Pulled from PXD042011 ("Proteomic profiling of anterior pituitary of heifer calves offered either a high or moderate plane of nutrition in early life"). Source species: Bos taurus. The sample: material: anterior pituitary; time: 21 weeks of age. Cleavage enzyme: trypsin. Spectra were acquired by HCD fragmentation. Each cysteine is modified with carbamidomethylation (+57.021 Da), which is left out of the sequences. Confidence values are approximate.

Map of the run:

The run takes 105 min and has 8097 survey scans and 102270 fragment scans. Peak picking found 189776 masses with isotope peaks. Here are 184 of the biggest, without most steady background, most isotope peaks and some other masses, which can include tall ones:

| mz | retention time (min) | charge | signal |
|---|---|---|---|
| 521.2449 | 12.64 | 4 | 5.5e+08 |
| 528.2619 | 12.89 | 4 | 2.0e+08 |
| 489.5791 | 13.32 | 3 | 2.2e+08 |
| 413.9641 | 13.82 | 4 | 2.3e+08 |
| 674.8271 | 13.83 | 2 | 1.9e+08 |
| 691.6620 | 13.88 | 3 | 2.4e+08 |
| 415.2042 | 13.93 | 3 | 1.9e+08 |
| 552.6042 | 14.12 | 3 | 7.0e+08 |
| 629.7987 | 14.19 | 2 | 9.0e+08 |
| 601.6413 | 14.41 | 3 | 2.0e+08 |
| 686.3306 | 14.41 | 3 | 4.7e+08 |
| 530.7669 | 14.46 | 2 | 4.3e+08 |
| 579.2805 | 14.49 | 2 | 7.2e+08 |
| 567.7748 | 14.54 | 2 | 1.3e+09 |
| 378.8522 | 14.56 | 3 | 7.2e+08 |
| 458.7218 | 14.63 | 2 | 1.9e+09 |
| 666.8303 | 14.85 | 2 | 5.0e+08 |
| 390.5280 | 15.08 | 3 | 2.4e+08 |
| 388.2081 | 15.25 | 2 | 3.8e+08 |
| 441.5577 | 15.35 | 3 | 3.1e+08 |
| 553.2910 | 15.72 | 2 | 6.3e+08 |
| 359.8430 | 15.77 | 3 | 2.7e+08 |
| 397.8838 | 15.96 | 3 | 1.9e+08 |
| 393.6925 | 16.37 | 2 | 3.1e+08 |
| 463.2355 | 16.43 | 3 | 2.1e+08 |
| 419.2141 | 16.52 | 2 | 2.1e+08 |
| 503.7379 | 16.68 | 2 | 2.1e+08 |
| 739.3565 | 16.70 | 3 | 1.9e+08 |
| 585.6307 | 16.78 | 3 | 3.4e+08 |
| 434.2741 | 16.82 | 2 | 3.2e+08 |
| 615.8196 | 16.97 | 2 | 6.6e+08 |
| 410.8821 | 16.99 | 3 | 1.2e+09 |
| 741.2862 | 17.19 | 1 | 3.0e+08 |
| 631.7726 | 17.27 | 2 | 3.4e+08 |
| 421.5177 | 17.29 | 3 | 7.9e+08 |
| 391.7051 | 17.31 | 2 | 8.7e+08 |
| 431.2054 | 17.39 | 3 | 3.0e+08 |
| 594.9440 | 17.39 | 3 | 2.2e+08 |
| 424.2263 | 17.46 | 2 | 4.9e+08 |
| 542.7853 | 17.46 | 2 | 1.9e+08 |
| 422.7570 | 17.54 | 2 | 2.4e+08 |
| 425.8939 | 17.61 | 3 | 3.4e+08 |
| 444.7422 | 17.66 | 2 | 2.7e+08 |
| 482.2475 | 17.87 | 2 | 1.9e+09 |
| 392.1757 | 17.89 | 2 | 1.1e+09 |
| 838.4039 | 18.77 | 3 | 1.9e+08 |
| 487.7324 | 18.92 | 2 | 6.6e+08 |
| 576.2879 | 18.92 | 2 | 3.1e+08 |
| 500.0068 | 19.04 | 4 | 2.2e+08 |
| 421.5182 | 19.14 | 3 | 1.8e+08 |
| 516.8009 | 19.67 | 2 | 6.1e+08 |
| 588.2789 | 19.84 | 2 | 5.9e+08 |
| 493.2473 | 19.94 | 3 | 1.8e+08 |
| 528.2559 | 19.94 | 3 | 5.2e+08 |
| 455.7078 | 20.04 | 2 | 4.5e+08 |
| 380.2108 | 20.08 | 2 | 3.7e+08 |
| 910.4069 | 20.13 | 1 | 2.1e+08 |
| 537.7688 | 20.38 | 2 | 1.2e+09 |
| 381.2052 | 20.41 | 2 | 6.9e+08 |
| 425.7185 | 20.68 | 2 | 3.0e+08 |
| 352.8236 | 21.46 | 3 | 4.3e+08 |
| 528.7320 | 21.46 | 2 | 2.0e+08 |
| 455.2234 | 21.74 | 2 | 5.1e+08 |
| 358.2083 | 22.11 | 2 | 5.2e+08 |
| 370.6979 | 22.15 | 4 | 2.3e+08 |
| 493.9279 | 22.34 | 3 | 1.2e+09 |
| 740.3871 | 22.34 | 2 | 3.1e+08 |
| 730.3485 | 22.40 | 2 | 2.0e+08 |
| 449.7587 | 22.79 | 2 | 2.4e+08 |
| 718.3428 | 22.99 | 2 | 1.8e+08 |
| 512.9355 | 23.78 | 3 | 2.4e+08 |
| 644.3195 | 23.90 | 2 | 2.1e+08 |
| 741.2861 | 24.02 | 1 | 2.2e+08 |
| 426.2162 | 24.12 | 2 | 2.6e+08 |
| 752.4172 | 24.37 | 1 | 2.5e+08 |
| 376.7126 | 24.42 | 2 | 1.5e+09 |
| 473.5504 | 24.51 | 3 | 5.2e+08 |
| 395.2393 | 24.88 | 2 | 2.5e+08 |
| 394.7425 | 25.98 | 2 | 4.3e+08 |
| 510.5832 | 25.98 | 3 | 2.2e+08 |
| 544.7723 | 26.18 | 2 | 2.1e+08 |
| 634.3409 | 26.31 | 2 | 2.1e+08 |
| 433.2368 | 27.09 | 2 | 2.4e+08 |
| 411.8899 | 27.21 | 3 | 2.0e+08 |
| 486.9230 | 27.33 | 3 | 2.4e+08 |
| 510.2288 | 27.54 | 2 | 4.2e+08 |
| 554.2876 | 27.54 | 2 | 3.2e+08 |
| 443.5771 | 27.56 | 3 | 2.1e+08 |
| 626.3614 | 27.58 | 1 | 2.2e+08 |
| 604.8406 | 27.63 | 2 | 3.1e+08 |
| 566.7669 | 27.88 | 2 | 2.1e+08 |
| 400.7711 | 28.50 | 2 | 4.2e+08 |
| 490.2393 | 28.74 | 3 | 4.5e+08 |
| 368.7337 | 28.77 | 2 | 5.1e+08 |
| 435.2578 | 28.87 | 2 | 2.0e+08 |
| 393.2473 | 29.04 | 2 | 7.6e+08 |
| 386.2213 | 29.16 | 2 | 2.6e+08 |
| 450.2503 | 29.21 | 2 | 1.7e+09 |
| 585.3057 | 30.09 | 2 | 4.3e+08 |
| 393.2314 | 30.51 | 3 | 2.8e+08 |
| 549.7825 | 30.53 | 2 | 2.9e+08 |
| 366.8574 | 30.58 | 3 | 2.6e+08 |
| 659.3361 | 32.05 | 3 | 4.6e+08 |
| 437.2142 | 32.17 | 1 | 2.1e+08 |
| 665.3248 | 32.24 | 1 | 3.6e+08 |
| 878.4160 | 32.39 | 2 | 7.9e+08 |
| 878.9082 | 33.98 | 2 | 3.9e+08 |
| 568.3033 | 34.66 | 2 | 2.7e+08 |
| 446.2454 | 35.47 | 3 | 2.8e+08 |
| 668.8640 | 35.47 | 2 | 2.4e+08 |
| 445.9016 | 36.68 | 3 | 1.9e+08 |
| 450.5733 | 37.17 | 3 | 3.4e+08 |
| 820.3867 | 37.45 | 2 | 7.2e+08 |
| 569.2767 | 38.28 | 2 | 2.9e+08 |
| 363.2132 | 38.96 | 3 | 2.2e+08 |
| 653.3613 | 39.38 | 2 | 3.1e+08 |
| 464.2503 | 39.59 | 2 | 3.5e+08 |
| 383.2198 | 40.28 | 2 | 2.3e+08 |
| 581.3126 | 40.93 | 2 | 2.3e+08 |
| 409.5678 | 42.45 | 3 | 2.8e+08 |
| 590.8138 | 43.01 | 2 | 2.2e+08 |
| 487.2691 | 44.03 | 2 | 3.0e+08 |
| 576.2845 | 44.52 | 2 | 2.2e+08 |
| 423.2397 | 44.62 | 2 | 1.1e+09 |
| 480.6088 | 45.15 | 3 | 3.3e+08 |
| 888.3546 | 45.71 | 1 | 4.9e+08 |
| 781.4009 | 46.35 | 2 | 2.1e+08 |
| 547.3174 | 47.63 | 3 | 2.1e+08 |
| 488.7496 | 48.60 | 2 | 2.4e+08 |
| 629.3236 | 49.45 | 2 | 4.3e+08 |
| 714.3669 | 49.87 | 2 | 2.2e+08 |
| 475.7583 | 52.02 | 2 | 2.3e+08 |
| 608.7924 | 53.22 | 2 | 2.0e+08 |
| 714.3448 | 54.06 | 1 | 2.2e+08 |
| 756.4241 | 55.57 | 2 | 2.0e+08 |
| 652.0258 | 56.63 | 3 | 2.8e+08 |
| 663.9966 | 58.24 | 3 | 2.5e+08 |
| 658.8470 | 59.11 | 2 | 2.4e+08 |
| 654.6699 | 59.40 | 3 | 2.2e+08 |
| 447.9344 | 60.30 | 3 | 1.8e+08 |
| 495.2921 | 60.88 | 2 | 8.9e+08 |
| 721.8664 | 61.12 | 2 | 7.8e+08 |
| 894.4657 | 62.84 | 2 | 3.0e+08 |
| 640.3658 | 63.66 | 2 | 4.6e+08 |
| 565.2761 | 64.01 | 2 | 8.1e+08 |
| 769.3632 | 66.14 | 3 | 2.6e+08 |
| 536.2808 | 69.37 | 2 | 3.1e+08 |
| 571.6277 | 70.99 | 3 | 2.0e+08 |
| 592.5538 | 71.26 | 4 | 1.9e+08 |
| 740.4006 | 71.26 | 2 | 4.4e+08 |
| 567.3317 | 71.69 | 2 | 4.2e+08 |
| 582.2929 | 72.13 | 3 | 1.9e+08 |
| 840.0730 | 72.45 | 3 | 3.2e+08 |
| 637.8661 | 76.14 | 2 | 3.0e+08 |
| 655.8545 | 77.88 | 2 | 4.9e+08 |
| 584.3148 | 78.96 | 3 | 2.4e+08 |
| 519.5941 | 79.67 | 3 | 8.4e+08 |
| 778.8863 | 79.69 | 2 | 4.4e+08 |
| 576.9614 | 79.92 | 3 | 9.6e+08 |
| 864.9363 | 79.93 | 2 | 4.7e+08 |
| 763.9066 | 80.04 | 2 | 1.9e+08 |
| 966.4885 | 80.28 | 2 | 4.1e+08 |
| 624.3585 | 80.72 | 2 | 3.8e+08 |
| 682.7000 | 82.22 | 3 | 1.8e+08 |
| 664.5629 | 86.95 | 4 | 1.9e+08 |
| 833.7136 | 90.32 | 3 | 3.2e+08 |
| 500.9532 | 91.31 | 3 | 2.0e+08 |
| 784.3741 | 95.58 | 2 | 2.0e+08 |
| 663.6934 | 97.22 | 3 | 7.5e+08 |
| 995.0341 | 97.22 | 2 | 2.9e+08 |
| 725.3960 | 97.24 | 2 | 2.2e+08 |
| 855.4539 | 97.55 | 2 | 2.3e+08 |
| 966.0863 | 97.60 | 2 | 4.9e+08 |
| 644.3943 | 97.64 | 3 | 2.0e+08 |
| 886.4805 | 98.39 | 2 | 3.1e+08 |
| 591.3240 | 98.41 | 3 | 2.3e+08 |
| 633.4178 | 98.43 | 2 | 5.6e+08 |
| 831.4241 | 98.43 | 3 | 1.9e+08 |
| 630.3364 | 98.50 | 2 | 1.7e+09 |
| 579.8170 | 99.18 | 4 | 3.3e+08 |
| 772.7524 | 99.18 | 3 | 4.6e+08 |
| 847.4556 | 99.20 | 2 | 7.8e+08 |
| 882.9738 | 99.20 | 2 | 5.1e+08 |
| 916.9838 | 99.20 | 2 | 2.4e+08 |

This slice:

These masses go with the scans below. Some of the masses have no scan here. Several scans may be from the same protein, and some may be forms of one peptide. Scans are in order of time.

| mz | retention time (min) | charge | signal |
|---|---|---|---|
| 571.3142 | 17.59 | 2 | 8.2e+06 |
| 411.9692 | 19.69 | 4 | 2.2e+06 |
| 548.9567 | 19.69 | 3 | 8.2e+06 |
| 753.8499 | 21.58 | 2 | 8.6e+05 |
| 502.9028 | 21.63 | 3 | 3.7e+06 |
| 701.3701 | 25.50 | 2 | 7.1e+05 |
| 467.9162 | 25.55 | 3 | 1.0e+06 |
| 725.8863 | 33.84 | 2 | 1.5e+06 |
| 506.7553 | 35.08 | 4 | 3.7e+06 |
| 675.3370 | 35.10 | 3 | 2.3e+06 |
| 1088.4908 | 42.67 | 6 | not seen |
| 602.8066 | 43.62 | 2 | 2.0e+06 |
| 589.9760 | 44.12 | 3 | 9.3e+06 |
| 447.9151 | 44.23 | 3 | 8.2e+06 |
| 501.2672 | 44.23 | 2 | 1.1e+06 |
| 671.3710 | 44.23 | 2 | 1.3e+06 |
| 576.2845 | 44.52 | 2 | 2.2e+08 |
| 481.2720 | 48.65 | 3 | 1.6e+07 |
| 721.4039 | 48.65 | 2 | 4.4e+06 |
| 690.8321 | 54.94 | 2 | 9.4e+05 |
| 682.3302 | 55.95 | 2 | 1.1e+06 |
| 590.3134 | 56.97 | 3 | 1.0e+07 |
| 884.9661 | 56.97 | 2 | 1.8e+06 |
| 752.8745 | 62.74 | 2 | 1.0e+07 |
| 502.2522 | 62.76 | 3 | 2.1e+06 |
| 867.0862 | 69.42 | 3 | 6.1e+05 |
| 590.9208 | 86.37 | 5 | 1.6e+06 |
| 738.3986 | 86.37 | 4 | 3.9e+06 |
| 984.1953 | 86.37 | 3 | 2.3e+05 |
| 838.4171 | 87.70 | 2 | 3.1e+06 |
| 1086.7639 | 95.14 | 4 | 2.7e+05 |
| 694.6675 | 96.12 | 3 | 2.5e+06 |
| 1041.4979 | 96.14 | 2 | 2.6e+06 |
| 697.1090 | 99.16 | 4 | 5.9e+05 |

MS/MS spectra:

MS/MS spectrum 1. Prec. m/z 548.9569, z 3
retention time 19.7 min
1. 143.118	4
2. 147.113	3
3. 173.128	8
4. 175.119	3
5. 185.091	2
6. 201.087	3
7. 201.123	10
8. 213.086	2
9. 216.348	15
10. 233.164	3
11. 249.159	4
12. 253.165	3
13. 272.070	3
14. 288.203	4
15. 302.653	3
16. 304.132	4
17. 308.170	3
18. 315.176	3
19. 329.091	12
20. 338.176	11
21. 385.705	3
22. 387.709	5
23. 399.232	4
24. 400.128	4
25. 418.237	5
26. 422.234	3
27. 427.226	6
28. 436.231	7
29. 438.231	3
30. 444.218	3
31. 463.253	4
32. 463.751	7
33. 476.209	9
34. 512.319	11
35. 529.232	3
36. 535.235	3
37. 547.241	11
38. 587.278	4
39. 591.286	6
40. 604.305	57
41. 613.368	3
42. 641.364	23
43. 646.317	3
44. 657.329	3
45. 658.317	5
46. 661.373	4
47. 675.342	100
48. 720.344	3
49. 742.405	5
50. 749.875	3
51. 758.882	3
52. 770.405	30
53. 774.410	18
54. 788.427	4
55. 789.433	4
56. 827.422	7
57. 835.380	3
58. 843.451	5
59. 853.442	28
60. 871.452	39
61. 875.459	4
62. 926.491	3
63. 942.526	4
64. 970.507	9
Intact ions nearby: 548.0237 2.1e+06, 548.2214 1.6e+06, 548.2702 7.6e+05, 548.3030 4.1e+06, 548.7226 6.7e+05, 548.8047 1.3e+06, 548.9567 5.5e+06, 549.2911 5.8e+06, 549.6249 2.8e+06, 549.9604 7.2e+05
Assignment: IRELEETVAGERDK, probability 99%
From: Lamin-B2 (LMNB2, F1MJI7)
Peaks accounted for:
675.34	y6
604.31	y5
871.45	b7
770.41	b6
853.44	b7-H2O
641.36	b5
774.41	y7
512.32	b4
338.18	y6²⁺
201.12	internal-TV
970.51	b8
173.13	internal-TV-CO
436.23	b7²⁺
427.23	b7-H2O²⁺
658.32	y6-NH3
742.41	a6
418.24	y3
843.45	a7
387.71	y7²⁺
875.46	y8
587.28	y5-NH3
942.53	a8
399.23	b3
385.71	b6²⁺
657.33	y6-H2O
302.65	y5²⁺
749.88	b13²⁺
147.11	y1
438.23	y8²⁺
253.17	b2-NH3
613.37	a5

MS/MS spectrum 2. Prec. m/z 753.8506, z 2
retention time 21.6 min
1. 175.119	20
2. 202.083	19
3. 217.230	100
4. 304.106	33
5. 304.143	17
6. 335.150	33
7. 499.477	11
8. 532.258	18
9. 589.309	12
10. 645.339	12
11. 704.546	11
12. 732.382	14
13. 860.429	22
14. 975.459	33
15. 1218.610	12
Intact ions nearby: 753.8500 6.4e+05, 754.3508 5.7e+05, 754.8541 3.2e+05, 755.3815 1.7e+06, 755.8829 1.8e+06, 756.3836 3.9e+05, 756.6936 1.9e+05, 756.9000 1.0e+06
Assignment: NSSDKDQSLGNWR, probability 99%
From: Lamin-B2 (LMNB2, F1MJI7)
Peaks accounted for:
975.46	y8
860.43	y7
175.12	y1
202.08	b2
532.26	y4
732.38	y6
1218.61	y10
645.34	y5

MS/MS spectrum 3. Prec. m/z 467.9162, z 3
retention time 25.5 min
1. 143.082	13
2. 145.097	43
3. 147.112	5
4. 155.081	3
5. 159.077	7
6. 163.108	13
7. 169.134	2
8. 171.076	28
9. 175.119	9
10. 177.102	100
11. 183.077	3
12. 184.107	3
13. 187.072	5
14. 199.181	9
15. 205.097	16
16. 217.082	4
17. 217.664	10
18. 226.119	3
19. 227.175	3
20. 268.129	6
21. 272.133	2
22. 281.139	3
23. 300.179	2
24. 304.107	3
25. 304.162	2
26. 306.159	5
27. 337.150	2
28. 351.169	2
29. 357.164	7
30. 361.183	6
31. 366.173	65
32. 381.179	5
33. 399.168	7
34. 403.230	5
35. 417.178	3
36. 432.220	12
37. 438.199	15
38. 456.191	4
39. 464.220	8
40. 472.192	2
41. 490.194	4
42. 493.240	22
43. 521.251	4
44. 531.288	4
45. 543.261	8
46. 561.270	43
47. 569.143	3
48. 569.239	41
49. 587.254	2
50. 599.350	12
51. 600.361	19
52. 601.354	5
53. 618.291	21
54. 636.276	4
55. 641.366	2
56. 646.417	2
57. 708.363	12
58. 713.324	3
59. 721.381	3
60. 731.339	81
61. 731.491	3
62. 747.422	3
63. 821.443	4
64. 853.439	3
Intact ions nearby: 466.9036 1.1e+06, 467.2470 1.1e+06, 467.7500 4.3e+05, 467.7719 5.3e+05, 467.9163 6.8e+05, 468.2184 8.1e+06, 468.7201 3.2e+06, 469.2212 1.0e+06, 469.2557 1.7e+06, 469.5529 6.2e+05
Against scan 1, the neutral mass is about 243.12 Da lighter. The peaks in common include scan 1's b5. Moved by the same mass: scan 1's y3 to 175.12 (y1 here), y5 to 361.18 (y3 here), y6 to 432.22 (y4 here), y7 to 531.29 (y5 here).
Assignment: IRELEETVAGER, probability 90%
From: Lamin-B2 (LMNB2, F1MJI7)
Peaks accounted for:
432.22	y4
175.12	y1
361.18	y3
531.29	y5
853.44	b7-H2O
304.16	y2
641.37	b5

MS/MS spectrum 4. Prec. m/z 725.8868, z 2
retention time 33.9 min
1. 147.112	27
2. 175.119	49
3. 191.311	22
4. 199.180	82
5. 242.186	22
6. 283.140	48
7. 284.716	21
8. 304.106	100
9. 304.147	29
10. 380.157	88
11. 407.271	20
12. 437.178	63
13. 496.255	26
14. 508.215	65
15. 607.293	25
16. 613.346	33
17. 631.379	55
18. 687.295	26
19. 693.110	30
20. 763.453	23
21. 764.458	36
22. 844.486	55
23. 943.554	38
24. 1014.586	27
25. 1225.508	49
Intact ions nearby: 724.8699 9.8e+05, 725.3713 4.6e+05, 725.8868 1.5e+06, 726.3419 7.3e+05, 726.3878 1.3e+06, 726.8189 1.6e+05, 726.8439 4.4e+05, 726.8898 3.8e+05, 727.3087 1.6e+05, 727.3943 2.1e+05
Assignment: [-17.0265]-QNPGGAVNVGADIKK, probability 99%
From: Receptor-type tyrosine-protein phosphatase-like N (PTPRN, P56722)
Peaks accounted for:
380.16	b4
508.22	b6
437.18	b5
844.49	y8
631.38	y6
283.14	internal-PGGA
943.55	y9
613.35	y13²⁺
1014.59	y10
147.11	y1
242.19	internal-IK

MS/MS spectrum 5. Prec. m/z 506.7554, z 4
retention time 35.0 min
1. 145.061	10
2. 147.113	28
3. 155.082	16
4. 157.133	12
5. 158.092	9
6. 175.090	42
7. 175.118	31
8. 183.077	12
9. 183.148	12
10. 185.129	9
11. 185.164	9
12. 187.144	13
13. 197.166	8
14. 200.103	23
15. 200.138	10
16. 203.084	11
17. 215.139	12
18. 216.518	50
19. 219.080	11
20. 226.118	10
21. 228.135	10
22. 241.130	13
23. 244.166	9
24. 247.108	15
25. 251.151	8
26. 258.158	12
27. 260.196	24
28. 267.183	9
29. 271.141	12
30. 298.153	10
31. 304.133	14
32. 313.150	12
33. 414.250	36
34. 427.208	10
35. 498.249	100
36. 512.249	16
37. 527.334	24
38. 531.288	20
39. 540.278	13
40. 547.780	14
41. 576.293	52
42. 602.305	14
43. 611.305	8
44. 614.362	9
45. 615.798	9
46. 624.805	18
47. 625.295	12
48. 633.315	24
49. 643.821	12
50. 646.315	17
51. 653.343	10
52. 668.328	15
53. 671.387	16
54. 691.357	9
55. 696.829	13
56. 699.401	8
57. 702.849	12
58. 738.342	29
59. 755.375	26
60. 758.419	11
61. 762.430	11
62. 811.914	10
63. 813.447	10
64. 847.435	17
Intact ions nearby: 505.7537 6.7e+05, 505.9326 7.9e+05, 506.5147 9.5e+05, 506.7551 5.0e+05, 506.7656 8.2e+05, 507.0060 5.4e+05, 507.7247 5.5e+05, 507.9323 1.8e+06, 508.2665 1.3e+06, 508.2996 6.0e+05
Assignment: MAQALEELRAQHDEQVR, probability 90%
From: Lamin-B2 (LMNB2, F1MJI7)
Peaks accounted for:
175.09	a2
175.12	y1
755.38	y12²⁺
531.29	y4
847.44	y14²⁺
646.32	y5
203.08	b2
811.91	y13²⁺
158.09	y1-NH3

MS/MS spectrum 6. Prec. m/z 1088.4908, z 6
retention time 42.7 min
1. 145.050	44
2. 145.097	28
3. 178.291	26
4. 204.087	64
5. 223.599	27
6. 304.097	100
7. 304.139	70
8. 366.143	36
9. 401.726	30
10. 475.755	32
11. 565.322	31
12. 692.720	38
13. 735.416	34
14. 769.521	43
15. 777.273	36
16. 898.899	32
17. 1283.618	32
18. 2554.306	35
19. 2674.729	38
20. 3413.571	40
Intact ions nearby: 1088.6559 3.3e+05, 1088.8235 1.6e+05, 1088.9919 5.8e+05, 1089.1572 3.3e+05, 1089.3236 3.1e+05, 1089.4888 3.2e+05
Assignment: no confident match

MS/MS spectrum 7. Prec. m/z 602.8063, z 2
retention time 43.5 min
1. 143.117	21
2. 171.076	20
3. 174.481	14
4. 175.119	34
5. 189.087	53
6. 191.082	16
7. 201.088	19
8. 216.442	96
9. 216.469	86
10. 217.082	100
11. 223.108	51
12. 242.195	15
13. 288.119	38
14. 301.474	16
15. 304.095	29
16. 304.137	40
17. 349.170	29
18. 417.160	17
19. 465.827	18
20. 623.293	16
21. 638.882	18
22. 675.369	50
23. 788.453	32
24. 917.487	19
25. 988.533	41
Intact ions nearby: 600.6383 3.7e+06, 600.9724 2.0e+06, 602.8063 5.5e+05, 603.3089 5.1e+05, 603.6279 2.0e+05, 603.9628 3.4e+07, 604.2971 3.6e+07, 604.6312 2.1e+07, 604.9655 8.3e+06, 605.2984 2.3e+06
Assignment: SEAELAAALSDK, probability 90%
From: Lamin-B2 (LMNB2, F1MJI7)
Peaks accounted for:
217.08	b2
189.09	a2
675.37	y7
988.53	y10
288.12	b3
788.45	y8
349.17	y3
201.09	internal-EA
917.49	y9
417.16	b4

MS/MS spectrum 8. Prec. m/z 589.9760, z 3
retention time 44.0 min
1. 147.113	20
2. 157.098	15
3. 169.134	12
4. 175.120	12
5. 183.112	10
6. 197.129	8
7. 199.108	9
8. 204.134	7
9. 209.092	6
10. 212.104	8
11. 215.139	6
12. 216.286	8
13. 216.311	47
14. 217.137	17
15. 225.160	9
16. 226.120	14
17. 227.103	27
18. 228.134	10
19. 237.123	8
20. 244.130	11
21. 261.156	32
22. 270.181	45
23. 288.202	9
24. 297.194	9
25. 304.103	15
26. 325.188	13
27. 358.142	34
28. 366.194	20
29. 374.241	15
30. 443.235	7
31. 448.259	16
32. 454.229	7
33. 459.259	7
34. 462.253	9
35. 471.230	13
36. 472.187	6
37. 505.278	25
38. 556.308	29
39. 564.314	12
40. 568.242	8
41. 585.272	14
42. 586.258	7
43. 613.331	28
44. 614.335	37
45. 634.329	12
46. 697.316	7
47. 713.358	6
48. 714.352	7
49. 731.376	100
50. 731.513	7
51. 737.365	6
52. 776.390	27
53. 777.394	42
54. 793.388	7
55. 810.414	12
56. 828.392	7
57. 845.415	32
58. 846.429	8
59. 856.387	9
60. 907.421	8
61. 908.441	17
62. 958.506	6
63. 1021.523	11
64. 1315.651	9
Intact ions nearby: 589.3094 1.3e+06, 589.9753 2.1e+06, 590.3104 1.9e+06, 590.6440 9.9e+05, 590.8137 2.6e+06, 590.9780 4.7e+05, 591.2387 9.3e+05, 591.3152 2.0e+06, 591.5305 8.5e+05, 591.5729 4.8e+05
Assignment: VNKYICEKIMDINK, probability 90%
From: BEN domain-containing protein 5 (BEND5, F1MFD0)
Peaks accounted for:
261.16	y2
505.28	b4
147.11	y1
374.24	y3
325.19	b3-NH3
244.13	y2-NH3

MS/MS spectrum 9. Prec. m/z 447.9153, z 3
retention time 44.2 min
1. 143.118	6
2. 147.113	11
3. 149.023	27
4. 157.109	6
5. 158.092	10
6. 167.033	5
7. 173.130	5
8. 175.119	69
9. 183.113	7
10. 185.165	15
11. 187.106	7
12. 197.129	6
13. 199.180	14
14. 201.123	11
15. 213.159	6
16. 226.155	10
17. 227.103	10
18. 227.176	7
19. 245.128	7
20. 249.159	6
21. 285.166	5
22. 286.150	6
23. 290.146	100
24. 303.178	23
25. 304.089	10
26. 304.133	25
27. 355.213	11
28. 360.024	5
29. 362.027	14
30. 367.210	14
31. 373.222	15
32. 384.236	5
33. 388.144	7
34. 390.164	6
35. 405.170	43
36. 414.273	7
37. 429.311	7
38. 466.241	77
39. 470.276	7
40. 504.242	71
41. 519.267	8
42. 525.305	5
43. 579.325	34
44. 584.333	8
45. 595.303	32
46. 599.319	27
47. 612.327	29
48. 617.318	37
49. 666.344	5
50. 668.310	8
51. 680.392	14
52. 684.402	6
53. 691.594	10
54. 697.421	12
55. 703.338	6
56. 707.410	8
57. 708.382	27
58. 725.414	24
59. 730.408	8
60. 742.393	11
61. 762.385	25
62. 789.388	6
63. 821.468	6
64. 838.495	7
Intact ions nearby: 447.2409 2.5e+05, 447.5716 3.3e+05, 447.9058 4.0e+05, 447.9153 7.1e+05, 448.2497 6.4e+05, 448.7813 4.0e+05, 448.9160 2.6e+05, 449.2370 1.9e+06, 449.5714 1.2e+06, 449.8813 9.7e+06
Assignment: QVRPMLLVDDR, probability 99%
From: Haloacid dehalogenase-like hydrolase domain-containing protein 2 (HDHD2, Q3ZCH9)
Peaks accounted for:
290.15	y2
504.24	y4
175.12	y1
405.17	y3
617.32	y5
595.30	b5-NH3
612.33	b5
708.38	b6-NH3
599.32	y5-H2O
725.41	b6
185.17	internal-LV-CO
367.21	b3-NH3
199.18	internal-LL-CO
697.42	a6
158.09	y1-NH3
707.41	b6-H2O
730.41	y6
584.33	a5
227.18	internal-LL
838.50	b7
388.14	y3-NH3
157.11	y1-H2O
821.47	b7-NH3
213.16	internal-LV
384.24	b3

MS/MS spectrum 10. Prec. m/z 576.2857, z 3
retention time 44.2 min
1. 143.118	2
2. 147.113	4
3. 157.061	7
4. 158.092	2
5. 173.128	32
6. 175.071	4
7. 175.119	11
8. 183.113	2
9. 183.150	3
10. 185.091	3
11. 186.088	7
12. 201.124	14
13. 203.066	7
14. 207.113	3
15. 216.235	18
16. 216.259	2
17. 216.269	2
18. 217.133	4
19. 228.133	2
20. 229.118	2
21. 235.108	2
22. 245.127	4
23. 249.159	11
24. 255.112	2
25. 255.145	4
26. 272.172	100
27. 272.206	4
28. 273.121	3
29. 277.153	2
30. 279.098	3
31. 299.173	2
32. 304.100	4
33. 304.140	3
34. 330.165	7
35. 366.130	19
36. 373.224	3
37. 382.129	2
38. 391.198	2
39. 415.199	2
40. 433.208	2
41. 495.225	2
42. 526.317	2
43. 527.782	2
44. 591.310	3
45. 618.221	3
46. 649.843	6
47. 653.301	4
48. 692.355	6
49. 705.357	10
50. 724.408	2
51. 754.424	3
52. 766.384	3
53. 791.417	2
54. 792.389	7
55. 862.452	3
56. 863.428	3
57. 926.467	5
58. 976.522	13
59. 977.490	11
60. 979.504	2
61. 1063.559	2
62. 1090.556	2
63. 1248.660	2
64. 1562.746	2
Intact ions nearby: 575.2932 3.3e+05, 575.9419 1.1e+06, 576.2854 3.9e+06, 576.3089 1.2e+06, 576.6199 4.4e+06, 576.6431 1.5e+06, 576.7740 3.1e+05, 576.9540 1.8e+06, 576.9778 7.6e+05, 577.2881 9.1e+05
Assignment: SDYINASPIIEHDPR, probability 99%
From: Receptor-type tyrosine-protein phosphatase-like N (PTPRN, P56722)
Peaks accounted for:
272.17	y2
366.13	b3
976.52	y8
249.16	internal-YI-CO
175.12	y1
705.36	internal-PIIEHD
186.09	internal-NA
203.07	b2
175.07	a2
653.30	y5
255.15	y2-NH3
766.38	y6
279.10	internal-DY
185.09	internal-SP
273.12	internal-NAS
391.20	internal-YIN
158.09	y1-NH3
299.17	internal-INA
228.13	internal-IN
277.15	internal-YI
1063.56	y9

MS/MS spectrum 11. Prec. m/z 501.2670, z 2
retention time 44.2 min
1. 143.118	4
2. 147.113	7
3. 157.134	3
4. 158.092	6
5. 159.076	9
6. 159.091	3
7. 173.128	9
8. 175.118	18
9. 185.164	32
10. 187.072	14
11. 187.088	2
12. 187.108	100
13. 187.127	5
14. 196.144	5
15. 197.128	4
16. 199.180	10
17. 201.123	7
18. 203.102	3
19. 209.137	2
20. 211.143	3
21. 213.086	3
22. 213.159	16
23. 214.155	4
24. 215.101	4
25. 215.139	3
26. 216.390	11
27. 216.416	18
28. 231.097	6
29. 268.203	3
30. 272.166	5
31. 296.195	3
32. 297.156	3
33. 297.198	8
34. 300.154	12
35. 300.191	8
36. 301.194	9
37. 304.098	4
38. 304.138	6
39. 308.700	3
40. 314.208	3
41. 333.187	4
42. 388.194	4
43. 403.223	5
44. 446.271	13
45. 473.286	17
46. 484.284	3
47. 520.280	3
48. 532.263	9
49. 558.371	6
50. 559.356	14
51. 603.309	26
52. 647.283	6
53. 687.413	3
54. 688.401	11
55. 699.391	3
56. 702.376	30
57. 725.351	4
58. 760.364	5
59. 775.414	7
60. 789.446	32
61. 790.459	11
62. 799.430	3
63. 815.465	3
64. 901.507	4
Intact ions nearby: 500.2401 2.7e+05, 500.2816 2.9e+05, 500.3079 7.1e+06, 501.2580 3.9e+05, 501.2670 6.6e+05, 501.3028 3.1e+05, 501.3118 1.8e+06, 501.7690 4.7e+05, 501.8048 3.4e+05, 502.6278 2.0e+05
Assignment: DAIVAELDR, probability 99%
From: Coatomer subunit epsilon (COPE, Q28104)
Peaks accounted for:
702.38	y6
603.31	y5
175.12	y1
187.07	b2
300.15	b3
159.08	a2
532.26	y4
158.09	y1-NH3
403.22	y3
272.17	a3
815.47	y7
Apparently also in the isolation window: VLTEIIASR, charge 2, m/z 501.30; its peaks: b2 213.16, b3 314.21, y3 333.19, y4 446.27, y5 559.36, y6 688.40, y7 789.45

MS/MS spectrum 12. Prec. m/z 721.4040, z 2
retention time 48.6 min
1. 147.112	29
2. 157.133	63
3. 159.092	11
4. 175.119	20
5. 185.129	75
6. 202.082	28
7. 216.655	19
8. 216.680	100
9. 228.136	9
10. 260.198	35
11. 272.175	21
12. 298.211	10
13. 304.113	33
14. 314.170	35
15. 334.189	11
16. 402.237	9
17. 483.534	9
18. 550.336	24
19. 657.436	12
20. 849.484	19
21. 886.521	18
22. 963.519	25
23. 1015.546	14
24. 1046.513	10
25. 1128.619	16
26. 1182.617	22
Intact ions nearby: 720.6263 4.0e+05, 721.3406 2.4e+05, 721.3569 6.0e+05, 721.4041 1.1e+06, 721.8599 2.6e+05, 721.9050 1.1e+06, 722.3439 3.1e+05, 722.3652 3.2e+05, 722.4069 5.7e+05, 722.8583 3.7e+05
Assignment: ALELENDRLQLK, probability 99%
From: Lamin-B2 (LMNB2, F1MJI7)
Peaks accounted for:
185.13	b2
157.13	a2
260.20	y2
314.17	b3
147.11	y1
1182.62	b10
886.52	y7
1128.62	y9
1015.55	y8
657.44	y5

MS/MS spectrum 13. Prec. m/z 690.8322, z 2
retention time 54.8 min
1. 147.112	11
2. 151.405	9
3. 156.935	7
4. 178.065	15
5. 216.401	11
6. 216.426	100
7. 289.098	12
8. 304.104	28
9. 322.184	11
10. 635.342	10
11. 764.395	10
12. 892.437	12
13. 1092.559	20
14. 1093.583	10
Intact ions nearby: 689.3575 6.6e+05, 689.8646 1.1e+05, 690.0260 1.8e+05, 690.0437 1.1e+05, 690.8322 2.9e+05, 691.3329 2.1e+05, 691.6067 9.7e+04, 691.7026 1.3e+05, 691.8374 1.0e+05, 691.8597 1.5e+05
Assignment: CQSLQEELAFR, probability 99%
From: Lamin-B2 (LMNB2, F1MJI7)
Peaks accounted for:
1092.56	y9
892.44	y7
289.10	b2
322.18	y2
764.40	y6
635.34	y5

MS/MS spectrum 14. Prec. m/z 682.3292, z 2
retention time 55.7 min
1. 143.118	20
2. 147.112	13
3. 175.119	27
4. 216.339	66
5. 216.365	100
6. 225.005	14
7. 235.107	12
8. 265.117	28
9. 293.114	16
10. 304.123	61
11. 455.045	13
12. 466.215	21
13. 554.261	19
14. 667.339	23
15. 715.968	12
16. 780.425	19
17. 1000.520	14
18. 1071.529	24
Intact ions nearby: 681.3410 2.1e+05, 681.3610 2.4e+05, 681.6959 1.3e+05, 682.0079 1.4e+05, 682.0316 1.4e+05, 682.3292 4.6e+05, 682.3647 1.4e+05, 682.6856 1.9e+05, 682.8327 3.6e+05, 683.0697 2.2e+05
Assignment: EYAGYLLYSER, probability 99%
From: Prolow-density lipoprotein receptor-related protein 1 (LRP1, E1BGJ0)
Peaks accounted for:
265.12	a2
175.12	y1
1071.53	y9
667.34	y5
554.26	y4
780.43	y6
293.11	b2
1000.52	y8

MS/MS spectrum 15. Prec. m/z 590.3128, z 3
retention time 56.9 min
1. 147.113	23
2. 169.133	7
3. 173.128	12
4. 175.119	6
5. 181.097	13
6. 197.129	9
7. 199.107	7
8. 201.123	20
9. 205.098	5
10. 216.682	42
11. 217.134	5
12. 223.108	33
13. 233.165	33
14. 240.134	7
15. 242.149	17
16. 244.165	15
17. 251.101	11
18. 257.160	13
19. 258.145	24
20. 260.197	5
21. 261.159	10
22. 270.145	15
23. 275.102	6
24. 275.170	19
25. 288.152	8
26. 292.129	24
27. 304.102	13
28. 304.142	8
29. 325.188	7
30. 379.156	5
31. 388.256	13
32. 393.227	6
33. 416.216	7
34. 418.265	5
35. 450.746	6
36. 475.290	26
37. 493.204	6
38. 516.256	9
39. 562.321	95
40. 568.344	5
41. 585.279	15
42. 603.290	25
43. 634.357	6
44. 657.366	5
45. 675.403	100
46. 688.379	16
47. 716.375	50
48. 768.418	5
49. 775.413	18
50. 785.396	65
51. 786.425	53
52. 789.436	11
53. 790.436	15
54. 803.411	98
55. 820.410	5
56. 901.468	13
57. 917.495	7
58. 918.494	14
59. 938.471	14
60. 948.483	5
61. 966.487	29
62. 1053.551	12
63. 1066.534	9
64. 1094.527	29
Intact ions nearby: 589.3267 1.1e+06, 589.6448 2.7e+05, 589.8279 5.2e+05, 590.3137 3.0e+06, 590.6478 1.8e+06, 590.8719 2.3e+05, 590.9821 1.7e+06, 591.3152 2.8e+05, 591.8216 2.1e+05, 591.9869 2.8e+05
Assignment: MRVESLSYQLSSLQK, probability 99%
From: Lamin-B2 (LMNB2, F1MJI7)
Peaks accounted for:
675.40	y6
803.41	b7
562.32	y5
785.40	b7-H2O
786.43	y7-NH3
716.38	b6
223.11	internal-SY-CO
1094.53	b9
966.49	b8
475.29	y4
603.29	b5
292.13	internal-YQ
258.15	y2-NH3
147.11	y1
201.12	internal-SL
275.17	y2
775.41	a7
242.15	internal-QL
688.38	a6
585.28	b5-H2O
938.47	a8
388.26	y3
257.16	y2-H2O
1053.55	y9
173.13	internal-SL-CO
251.10	internal-SY
516.26	b4
1066.53	a9
288.15	b2
416.22	internal-QLSS
393.23	y7-H2O²⁺

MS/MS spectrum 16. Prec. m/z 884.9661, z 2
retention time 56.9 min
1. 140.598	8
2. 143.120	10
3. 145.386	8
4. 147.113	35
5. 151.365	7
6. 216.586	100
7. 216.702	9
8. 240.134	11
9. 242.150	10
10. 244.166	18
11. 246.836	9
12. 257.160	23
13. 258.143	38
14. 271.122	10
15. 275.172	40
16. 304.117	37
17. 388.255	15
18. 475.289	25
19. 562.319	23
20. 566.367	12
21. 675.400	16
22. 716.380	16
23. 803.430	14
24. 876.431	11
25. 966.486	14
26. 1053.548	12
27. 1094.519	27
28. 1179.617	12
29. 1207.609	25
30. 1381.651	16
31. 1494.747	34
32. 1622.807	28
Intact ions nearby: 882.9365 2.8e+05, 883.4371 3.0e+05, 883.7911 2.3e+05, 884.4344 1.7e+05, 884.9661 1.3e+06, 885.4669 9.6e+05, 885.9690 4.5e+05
The same neutral mass as scan 15, at another charge and at about the same time. Shared peaks include scan 15's b9, y1, y2, y3, y4, y5, y6 and y9.
Assignment: MRVESLSYQLSSLQK, probability 99%
From: Lamin-B2 (LMNB2, F1MJI7)
Peaks accounted for:
275.17	y2
258.14	y2-NH3
147.11	y1
1494.75	b13
1622.81	b14
1094.52	b9
1207.61	b10
475.29	y4
562.32	y5
257.16	y2-H2O
675.40	y6
716.38	b6
1381.65	b12
388.26	y3
966.49	b8
1053.55	y9
1179.62	a10
242.15	internal-QL
271.12	b2-NH3

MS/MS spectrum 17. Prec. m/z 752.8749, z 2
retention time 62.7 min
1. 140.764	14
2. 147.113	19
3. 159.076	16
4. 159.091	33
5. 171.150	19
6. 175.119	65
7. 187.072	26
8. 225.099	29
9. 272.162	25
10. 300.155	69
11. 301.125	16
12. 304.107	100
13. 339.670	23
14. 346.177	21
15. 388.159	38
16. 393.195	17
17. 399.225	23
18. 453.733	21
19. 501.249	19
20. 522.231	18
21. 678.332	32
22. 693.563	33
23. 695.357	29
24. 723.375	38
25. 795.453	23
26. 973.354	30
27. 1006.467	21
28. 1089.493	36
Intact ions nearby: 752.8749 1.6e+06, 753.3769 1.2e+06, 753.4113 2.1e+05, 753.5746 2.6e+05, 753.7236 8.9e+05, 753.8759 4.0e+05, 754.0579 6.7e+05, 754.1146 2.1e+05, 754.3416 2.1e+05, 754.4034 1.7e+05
Compared with scan 11, the neutral mass is about 503.22 Da heavier. Shared peaks include scan 11's b2, b3 and y1.
Assignment: DAIVAELDREMSR, probability 99%
From: Coatomer subunit epsilon (COPE, Q28104)
Peaks accounted for:
300.16	b3
175.12	y1
1089.49	y9-NH3
678.33	y5
695.36	y12²⁺
187.07	b2
272.16	a3
399.23	b4
453.73	y7²⁺
522.23	y4
393.20	y3
159.08	a2

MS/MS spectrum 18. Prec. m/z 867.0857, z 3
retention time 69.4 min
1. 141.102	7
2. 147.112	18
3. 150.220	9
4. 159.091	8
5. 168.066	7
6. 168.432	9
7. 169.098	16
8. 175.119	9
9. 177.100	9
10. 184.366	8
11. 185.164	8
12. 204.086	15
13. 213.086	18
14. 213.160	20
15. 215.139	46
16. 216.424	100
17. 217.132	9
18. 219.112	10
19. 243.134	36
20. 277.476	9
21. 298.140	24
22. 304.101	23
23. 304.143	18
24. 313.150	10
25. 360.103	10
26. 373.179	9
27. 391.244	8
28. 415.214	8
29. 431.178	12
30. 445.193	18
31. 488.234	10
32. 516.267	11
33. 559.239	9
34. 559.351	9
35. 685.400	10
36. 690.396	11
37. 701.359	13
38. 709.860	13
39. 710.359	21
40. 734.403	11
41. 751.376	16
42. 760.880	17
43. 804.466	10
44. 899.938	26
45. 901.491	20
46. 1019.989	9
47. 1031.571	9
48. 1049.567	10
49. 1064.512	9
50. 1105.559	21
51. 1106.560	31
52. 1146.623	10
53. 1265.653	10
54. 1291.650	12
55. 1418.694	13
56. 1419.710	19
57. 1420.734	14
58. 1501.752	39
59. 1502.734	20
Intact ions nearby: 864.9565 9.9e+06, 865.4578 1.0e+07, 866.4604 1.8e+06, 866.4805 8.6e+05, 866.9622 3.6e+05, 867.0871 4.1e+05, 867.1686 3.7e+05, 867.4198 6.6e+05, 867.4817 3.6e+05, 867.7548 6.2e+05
Assignment: IESDVQEPAEPEEDLDIMLGNKK, probability 90%
From: Eukaryotic translation initiation factor 2 subunit 2 (EIF2S2, Q5E9D0)
Peaks accounted for:
215.14	a2
1501.75	y13
243.13	b2
899.94	y16²⁺
298.14	internal-EPA
901.49	y8-NH3
147.11	y1
445.19	b4
751.38	y13²⁺
431.18	internal-ESDV
690.40	y6
1146.62	y10
559.35	y5
1031.57	y9
1019.99	y18-NH3²⁺

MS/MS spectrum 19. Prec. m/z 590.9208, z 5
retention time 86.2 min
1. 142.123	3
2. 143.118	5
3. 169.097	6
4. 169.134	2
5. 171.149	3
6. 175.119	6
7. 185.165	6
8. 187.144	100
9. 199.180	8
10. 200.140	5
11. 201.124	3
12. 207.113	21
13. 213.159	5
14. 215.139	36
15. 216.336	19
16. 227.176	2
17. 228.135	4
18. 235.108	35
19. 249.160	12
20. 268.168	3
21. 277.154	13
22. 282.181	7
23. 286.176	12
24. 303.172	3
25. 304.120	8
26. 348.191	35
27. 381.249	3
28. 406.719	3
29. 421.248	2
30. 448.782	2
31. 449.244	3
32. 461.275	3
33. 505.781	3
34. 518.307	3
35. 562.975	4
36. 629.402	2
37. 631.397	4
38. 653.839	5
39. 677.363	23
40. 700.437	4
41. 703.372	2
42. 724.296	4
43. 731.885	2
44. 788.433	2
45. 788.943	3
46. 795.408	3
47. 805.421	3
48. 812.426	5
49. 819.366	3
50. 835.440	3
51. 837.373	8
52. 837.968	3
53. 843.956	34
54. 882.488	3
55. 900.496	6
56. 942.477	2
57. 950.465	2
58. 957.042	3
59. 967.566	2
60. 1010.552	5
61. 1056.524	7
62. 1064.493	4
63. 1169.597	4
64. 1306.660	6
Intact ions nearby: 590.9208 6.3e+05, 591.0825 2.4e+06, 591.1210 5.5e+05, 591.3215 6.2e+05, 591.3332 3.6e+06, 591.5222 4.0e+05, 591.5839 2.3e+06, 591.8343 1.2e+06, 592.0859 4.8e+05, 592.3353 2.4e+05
Assignment: DSGHPETLINLVVLSQHLGKPPEVTNR, probability 90%
From: Coatomer subunit epsilon (COPE, Q28104)
Peaks accounted for:
837.37	b8
175.12	y1
812.43	y7
1064.49	b10
724.30	b7
406.72	y7²⁺
795.41	y7-NH3
819.37	b8-H2O
837.97	y15²⁺
788.43	b15²⁺
950.47	b9
731.89	y13²⁺

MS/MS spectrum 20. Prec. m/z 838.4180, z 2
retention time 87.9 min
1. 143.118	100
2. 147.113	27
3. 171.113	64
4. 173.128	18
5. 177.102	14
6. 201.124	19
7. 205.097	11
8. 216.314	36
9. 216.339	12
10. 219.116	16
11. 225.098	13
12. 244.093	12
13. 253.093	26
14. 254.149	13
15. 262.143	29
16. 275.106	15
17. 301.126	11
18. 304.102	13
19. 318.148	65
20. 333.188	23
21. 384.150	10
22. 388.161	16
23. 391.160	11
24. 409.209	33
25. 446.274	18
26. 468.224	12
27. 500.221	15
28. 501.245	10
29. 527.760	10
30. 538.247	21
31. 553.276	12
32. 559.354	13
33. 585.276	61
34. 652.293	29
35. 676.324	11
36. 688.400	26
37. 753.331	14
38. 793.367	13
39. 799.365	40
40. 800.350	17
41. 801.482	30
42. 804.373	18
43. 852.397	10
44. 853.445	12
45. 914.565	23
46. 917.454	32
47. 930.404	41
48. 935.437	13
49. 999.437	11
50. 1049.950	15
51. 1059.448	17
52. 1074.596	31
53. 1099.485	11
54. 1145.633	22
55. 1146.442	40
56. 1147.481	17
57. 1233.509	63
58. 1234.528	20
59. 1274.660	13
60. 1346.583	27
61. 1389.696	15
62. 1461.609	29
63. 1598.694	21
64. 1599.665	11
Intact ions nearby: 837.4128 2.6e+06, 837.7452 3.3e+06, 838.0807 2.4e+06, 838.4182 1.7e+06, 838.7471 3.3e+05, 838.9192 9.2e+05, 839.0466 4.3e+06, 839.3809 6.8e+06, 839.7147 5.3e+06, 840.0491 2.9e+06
Assignment: GAGTDEACLIEILASR, probability 99%
From: Annexin A11 (ANXA11, P27214)
Peaks accounted for:
1074.60	y9
801.48	y7
688.40	y6
914.57	y8
333.19	y3
1145.63	y10
446.27	y4
1389.70	y12
1274.66	y11
559.35	y5
1099.49	b11-H2O
384.15	b5-H2O
Apparently also in the isolation window: AVM[+15.9949]VSHYIHDLSSEMFNEFDK, charge 3, m/z 839.05; its peaks: y1 147.11, b2 171.11, b3 318.15, y3 409.21, y4 538.25, y5 652.29, y6 799.37, b7 804.37, b8 917.45, y7 930.40, y8 1059.45, y10 1233.51, y11 1346.58

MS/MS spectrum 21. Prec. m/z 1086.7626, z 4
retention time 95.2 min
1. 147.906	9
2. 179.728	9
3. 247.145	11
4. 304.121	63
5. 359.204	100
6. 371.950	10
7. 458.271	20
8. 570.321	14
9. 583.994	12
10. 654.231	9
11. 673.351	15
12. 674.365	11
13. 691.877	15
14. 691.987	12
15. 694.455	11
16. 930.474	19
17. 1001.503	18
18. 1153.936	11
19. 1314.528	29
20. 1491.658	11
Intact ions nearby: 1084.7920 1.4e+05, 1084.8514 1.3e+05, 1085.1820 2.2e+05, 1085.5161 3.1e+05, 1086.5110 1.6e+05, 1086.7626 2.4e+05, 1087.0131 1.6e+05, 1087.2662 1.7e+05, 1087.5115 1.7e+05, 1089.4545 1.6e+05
Assignment: GMFGAHPGHSYGDPP[+15.9949]GPPPAQLFQESELFYLAQESQVPSR isolated at M+2, probability 45%; alternatively another sequence or form, probability 55%
From: Receptor-type tyrosine-protein phosphatase-like N (PTPRN, P56722), if the peptide is right
Peaks accounted for:
359.20	y3
1314.53	b13
458.27	y4
930.47	y8
1001.50	y9

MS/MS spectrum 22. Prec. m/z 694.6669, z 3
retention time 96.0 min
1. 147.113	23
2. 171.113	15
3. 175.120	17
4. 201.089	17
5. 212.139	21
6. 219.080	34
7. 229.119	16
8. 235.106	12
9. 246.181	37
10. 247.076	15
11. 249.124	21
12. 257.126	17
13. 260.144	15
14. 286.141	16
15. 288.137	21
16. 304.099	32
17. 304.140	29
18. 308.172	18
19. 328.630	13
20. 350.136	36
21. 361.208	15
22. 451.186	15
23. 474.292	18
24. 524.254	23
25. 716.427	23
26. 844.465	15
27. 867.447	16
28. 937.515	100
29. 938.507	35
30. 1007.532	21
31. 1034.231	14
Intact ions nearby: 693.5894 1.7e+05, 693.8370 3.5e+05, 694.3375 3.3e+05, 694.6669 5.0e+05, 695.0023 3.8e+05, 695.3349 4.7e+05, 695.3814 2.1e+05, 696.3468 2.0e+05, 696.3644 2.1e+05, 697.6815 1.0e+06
Assignment: DMMQQQLAEYQELLDVK, probability 99%
From: Lamin-B2 (LMNB2, F1MJI7)
Peaks accounted for:
246.18	y2
219.08	a2
716.43	y6
147.11	y1
1007.53	y8
474.29	y4
844.47	y7
247.08	b2
361.21	y3

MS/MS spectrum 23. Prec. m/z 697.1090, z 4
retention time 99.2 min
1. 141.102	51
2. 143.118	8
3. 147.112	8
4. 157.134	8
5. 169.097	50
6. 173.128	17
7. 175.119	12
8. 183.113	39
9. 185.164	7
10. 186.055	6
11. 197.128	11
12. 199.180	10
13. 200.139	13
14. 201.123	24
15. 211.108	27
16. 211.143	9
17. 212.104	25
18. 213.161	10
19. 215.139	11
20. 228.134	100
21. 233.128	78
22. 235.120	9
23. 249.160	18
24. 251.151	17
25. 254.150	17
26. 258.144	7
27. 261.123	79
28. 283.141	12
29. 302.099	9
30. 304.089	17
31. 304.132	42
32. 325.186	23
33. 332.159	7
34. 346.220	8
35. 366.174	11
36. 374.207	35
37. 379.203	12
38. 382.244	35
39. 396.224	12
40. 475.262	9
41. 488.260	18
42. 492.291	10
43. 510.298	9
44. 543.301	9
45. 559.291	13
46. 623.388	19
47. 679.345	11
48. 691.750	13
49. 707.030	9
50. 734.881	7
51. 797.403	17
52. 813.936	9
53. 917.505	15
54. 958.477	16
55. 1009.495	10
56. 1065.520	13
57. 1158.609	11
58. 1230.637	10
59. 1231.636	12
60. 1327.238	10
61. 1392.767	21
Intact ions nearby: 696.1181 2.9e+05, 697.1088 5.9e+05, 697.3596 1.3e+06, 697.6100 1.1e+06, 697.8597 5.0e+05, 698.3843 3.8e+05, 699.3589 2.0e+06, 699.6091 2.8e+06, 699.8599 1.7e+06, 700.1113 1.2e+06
Assignment: INPAPYLTCESFPHAVDHILQHLL, probability 90%
From: Haloacid dehalogenase-like hydrolase domain-containing protein 2 (HDHD2, Q3ZCH9)
Peaks accounted for:
228.13	b2
374.21	internal-PYL
382.24	y3
211.11	b2-NH3
325.19	b3
1392.77	y12
623.39	y5
797.40	y20³⁺
958.48	y16²⁺
200.14	a2
283.14	internal-NPA
379.20	b4-NH3
396.22	b4
366.17	internal-DHI
492.29	y4-H2O
813.94	y14²⁺
510.30	y4
475.26	b5-H2O
332.16	internal-APY

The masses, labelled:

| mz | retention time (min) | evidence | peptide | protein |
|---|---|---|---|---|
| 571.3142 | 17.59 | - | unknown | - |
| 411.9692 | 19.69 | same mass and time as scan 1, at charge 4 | IRELEETVAGERDK | LMNB2 |
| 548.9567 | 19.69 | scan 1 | IRELEETVAGERDK | LMNB2 |
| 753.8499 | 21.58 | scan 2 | NSSDKDQSLGNWR | LMNB2 |
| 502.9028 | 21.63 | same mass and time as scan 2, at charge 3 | NSSDKDQSLGNWR | LMNB2 |
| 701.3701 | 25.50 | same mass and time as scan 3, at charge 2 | IRELEETVAGER | LMNB2 |
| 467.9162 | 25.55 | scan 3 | IRELEETVAGER | LMNB2 |
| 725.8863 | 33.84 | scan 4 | [-17.0265]-QNPGGAVNVGADIKK | PTPRN |
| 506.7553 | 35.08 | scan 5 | MAQALEELRAQHDEQVR | LMNB2 |
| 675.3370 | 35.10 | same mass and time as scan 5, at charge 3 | MAQALEELRAQHDEQVR | LMNB2 |
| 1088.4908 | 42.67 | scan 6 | unknown | - |
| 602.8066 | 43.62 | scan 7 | SEAELAAALSDK | LMNB2 |
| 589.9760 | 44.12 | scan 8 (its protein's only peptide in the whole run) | VNKYICEKIMDINK | BEND5 (rests on one peptide) |
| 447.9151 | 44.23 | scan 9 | QVRPMLLVDDR | HDHD2 |
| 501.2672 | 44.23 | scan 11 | DAIVAELDR | COPE |
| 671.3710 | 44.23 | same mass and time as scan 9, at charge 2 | QVRPMLLVDDR | HDHD2 |
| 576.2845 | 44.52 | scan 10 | SDYINASPIIEHDPR | PTPRN |
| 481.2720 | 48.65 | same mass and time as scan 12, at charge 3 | ALELENDRLQLK | LMNB2 |
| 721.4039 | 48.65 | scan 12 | ALELENDRLQLK | LMNB2 |
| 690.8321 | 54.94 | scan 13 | CQSLQEELAFR | LMNB2 |
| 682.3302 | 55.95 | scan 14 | EYAGYLLYSER | LRP1 |
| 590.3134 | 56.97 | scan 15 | MRVESLSYQLSSLQK | LMNB2 |
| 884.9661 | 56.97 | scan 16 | MRVESLSYQLSSLQK | LMNB2 |
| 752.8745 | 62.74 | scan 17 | DAIVAELDREMSR | COPE |
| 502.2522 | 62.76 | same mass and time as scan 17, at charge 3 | DAIVAELDREMSR | COPE |
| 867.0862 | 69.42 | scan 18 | IESDVQEPAEPEEDLDIMLGNKK | EIF2S2 |
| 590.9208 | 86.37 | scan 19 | DSGHPETLINLVVLSQHLGKPPEVTNR | COPE |
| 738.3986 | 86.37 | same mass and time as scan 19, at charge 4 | DSGHPETLINLVVLSQHLGKPPEVTNR | COPE |
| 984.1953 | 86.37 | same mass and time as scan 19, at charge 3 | DSGHPETLINLVVLSQHLGKPPEVTNR | COPE |
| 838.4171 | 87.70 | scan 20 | GAGTDEACLIEILASR | ANXA11 |
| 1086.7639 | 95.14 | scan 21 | GMFGAHPGHSYGDPP[+15.9949]GPPPAQLFQESELFYLAQESQVPSR isolated at M+2 (only a guess) | PTPRN, if the peptide is right |
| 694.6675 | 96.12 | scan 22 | DMMQQQLAEYQELLDVK | LMNB2 |
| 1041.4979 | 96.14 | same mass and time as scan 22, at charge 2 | DMMQQQLAEYQELLDVK | LMNB2 |
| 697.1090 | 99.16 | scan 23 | INPAPYLTCESFPHAVDHILQHLL | HDHD2 |

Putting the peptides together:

- Scans 1, 2, 3, 5, 7, 12, 13, 15, 16 and 22: 9 peptides of Lamin-B2 (LMNB2, F1MJI7). These scans cover residues 70-81, 163-174, 216-226, 260-276, 316-330, 339-352, 369-385 and 497-509 of its 628 residues.
- Scans 4 and 10: 2 peptides of Receptor-type tyrosine-protein phosphatase-like N (PTPRN, P56722). These scans cover residues 373-387 and 762-776 of its 979 residues. Scan 21 may belong here too.
- Scans 9 and 23: 2 peptides of Haloacid dehalogenase-like hydrolase domain-containing protein 2 (HDHD2, Q3ZCH9). These scans cover residues 87-97 and 236-259 of its 259 residues.
- Scans 11, 17 and 19: 3 peptides of Coatomer subunit epsilon (COPE, Q28104). These scans cover residues 98-110 and 246-272 of its 308 residues.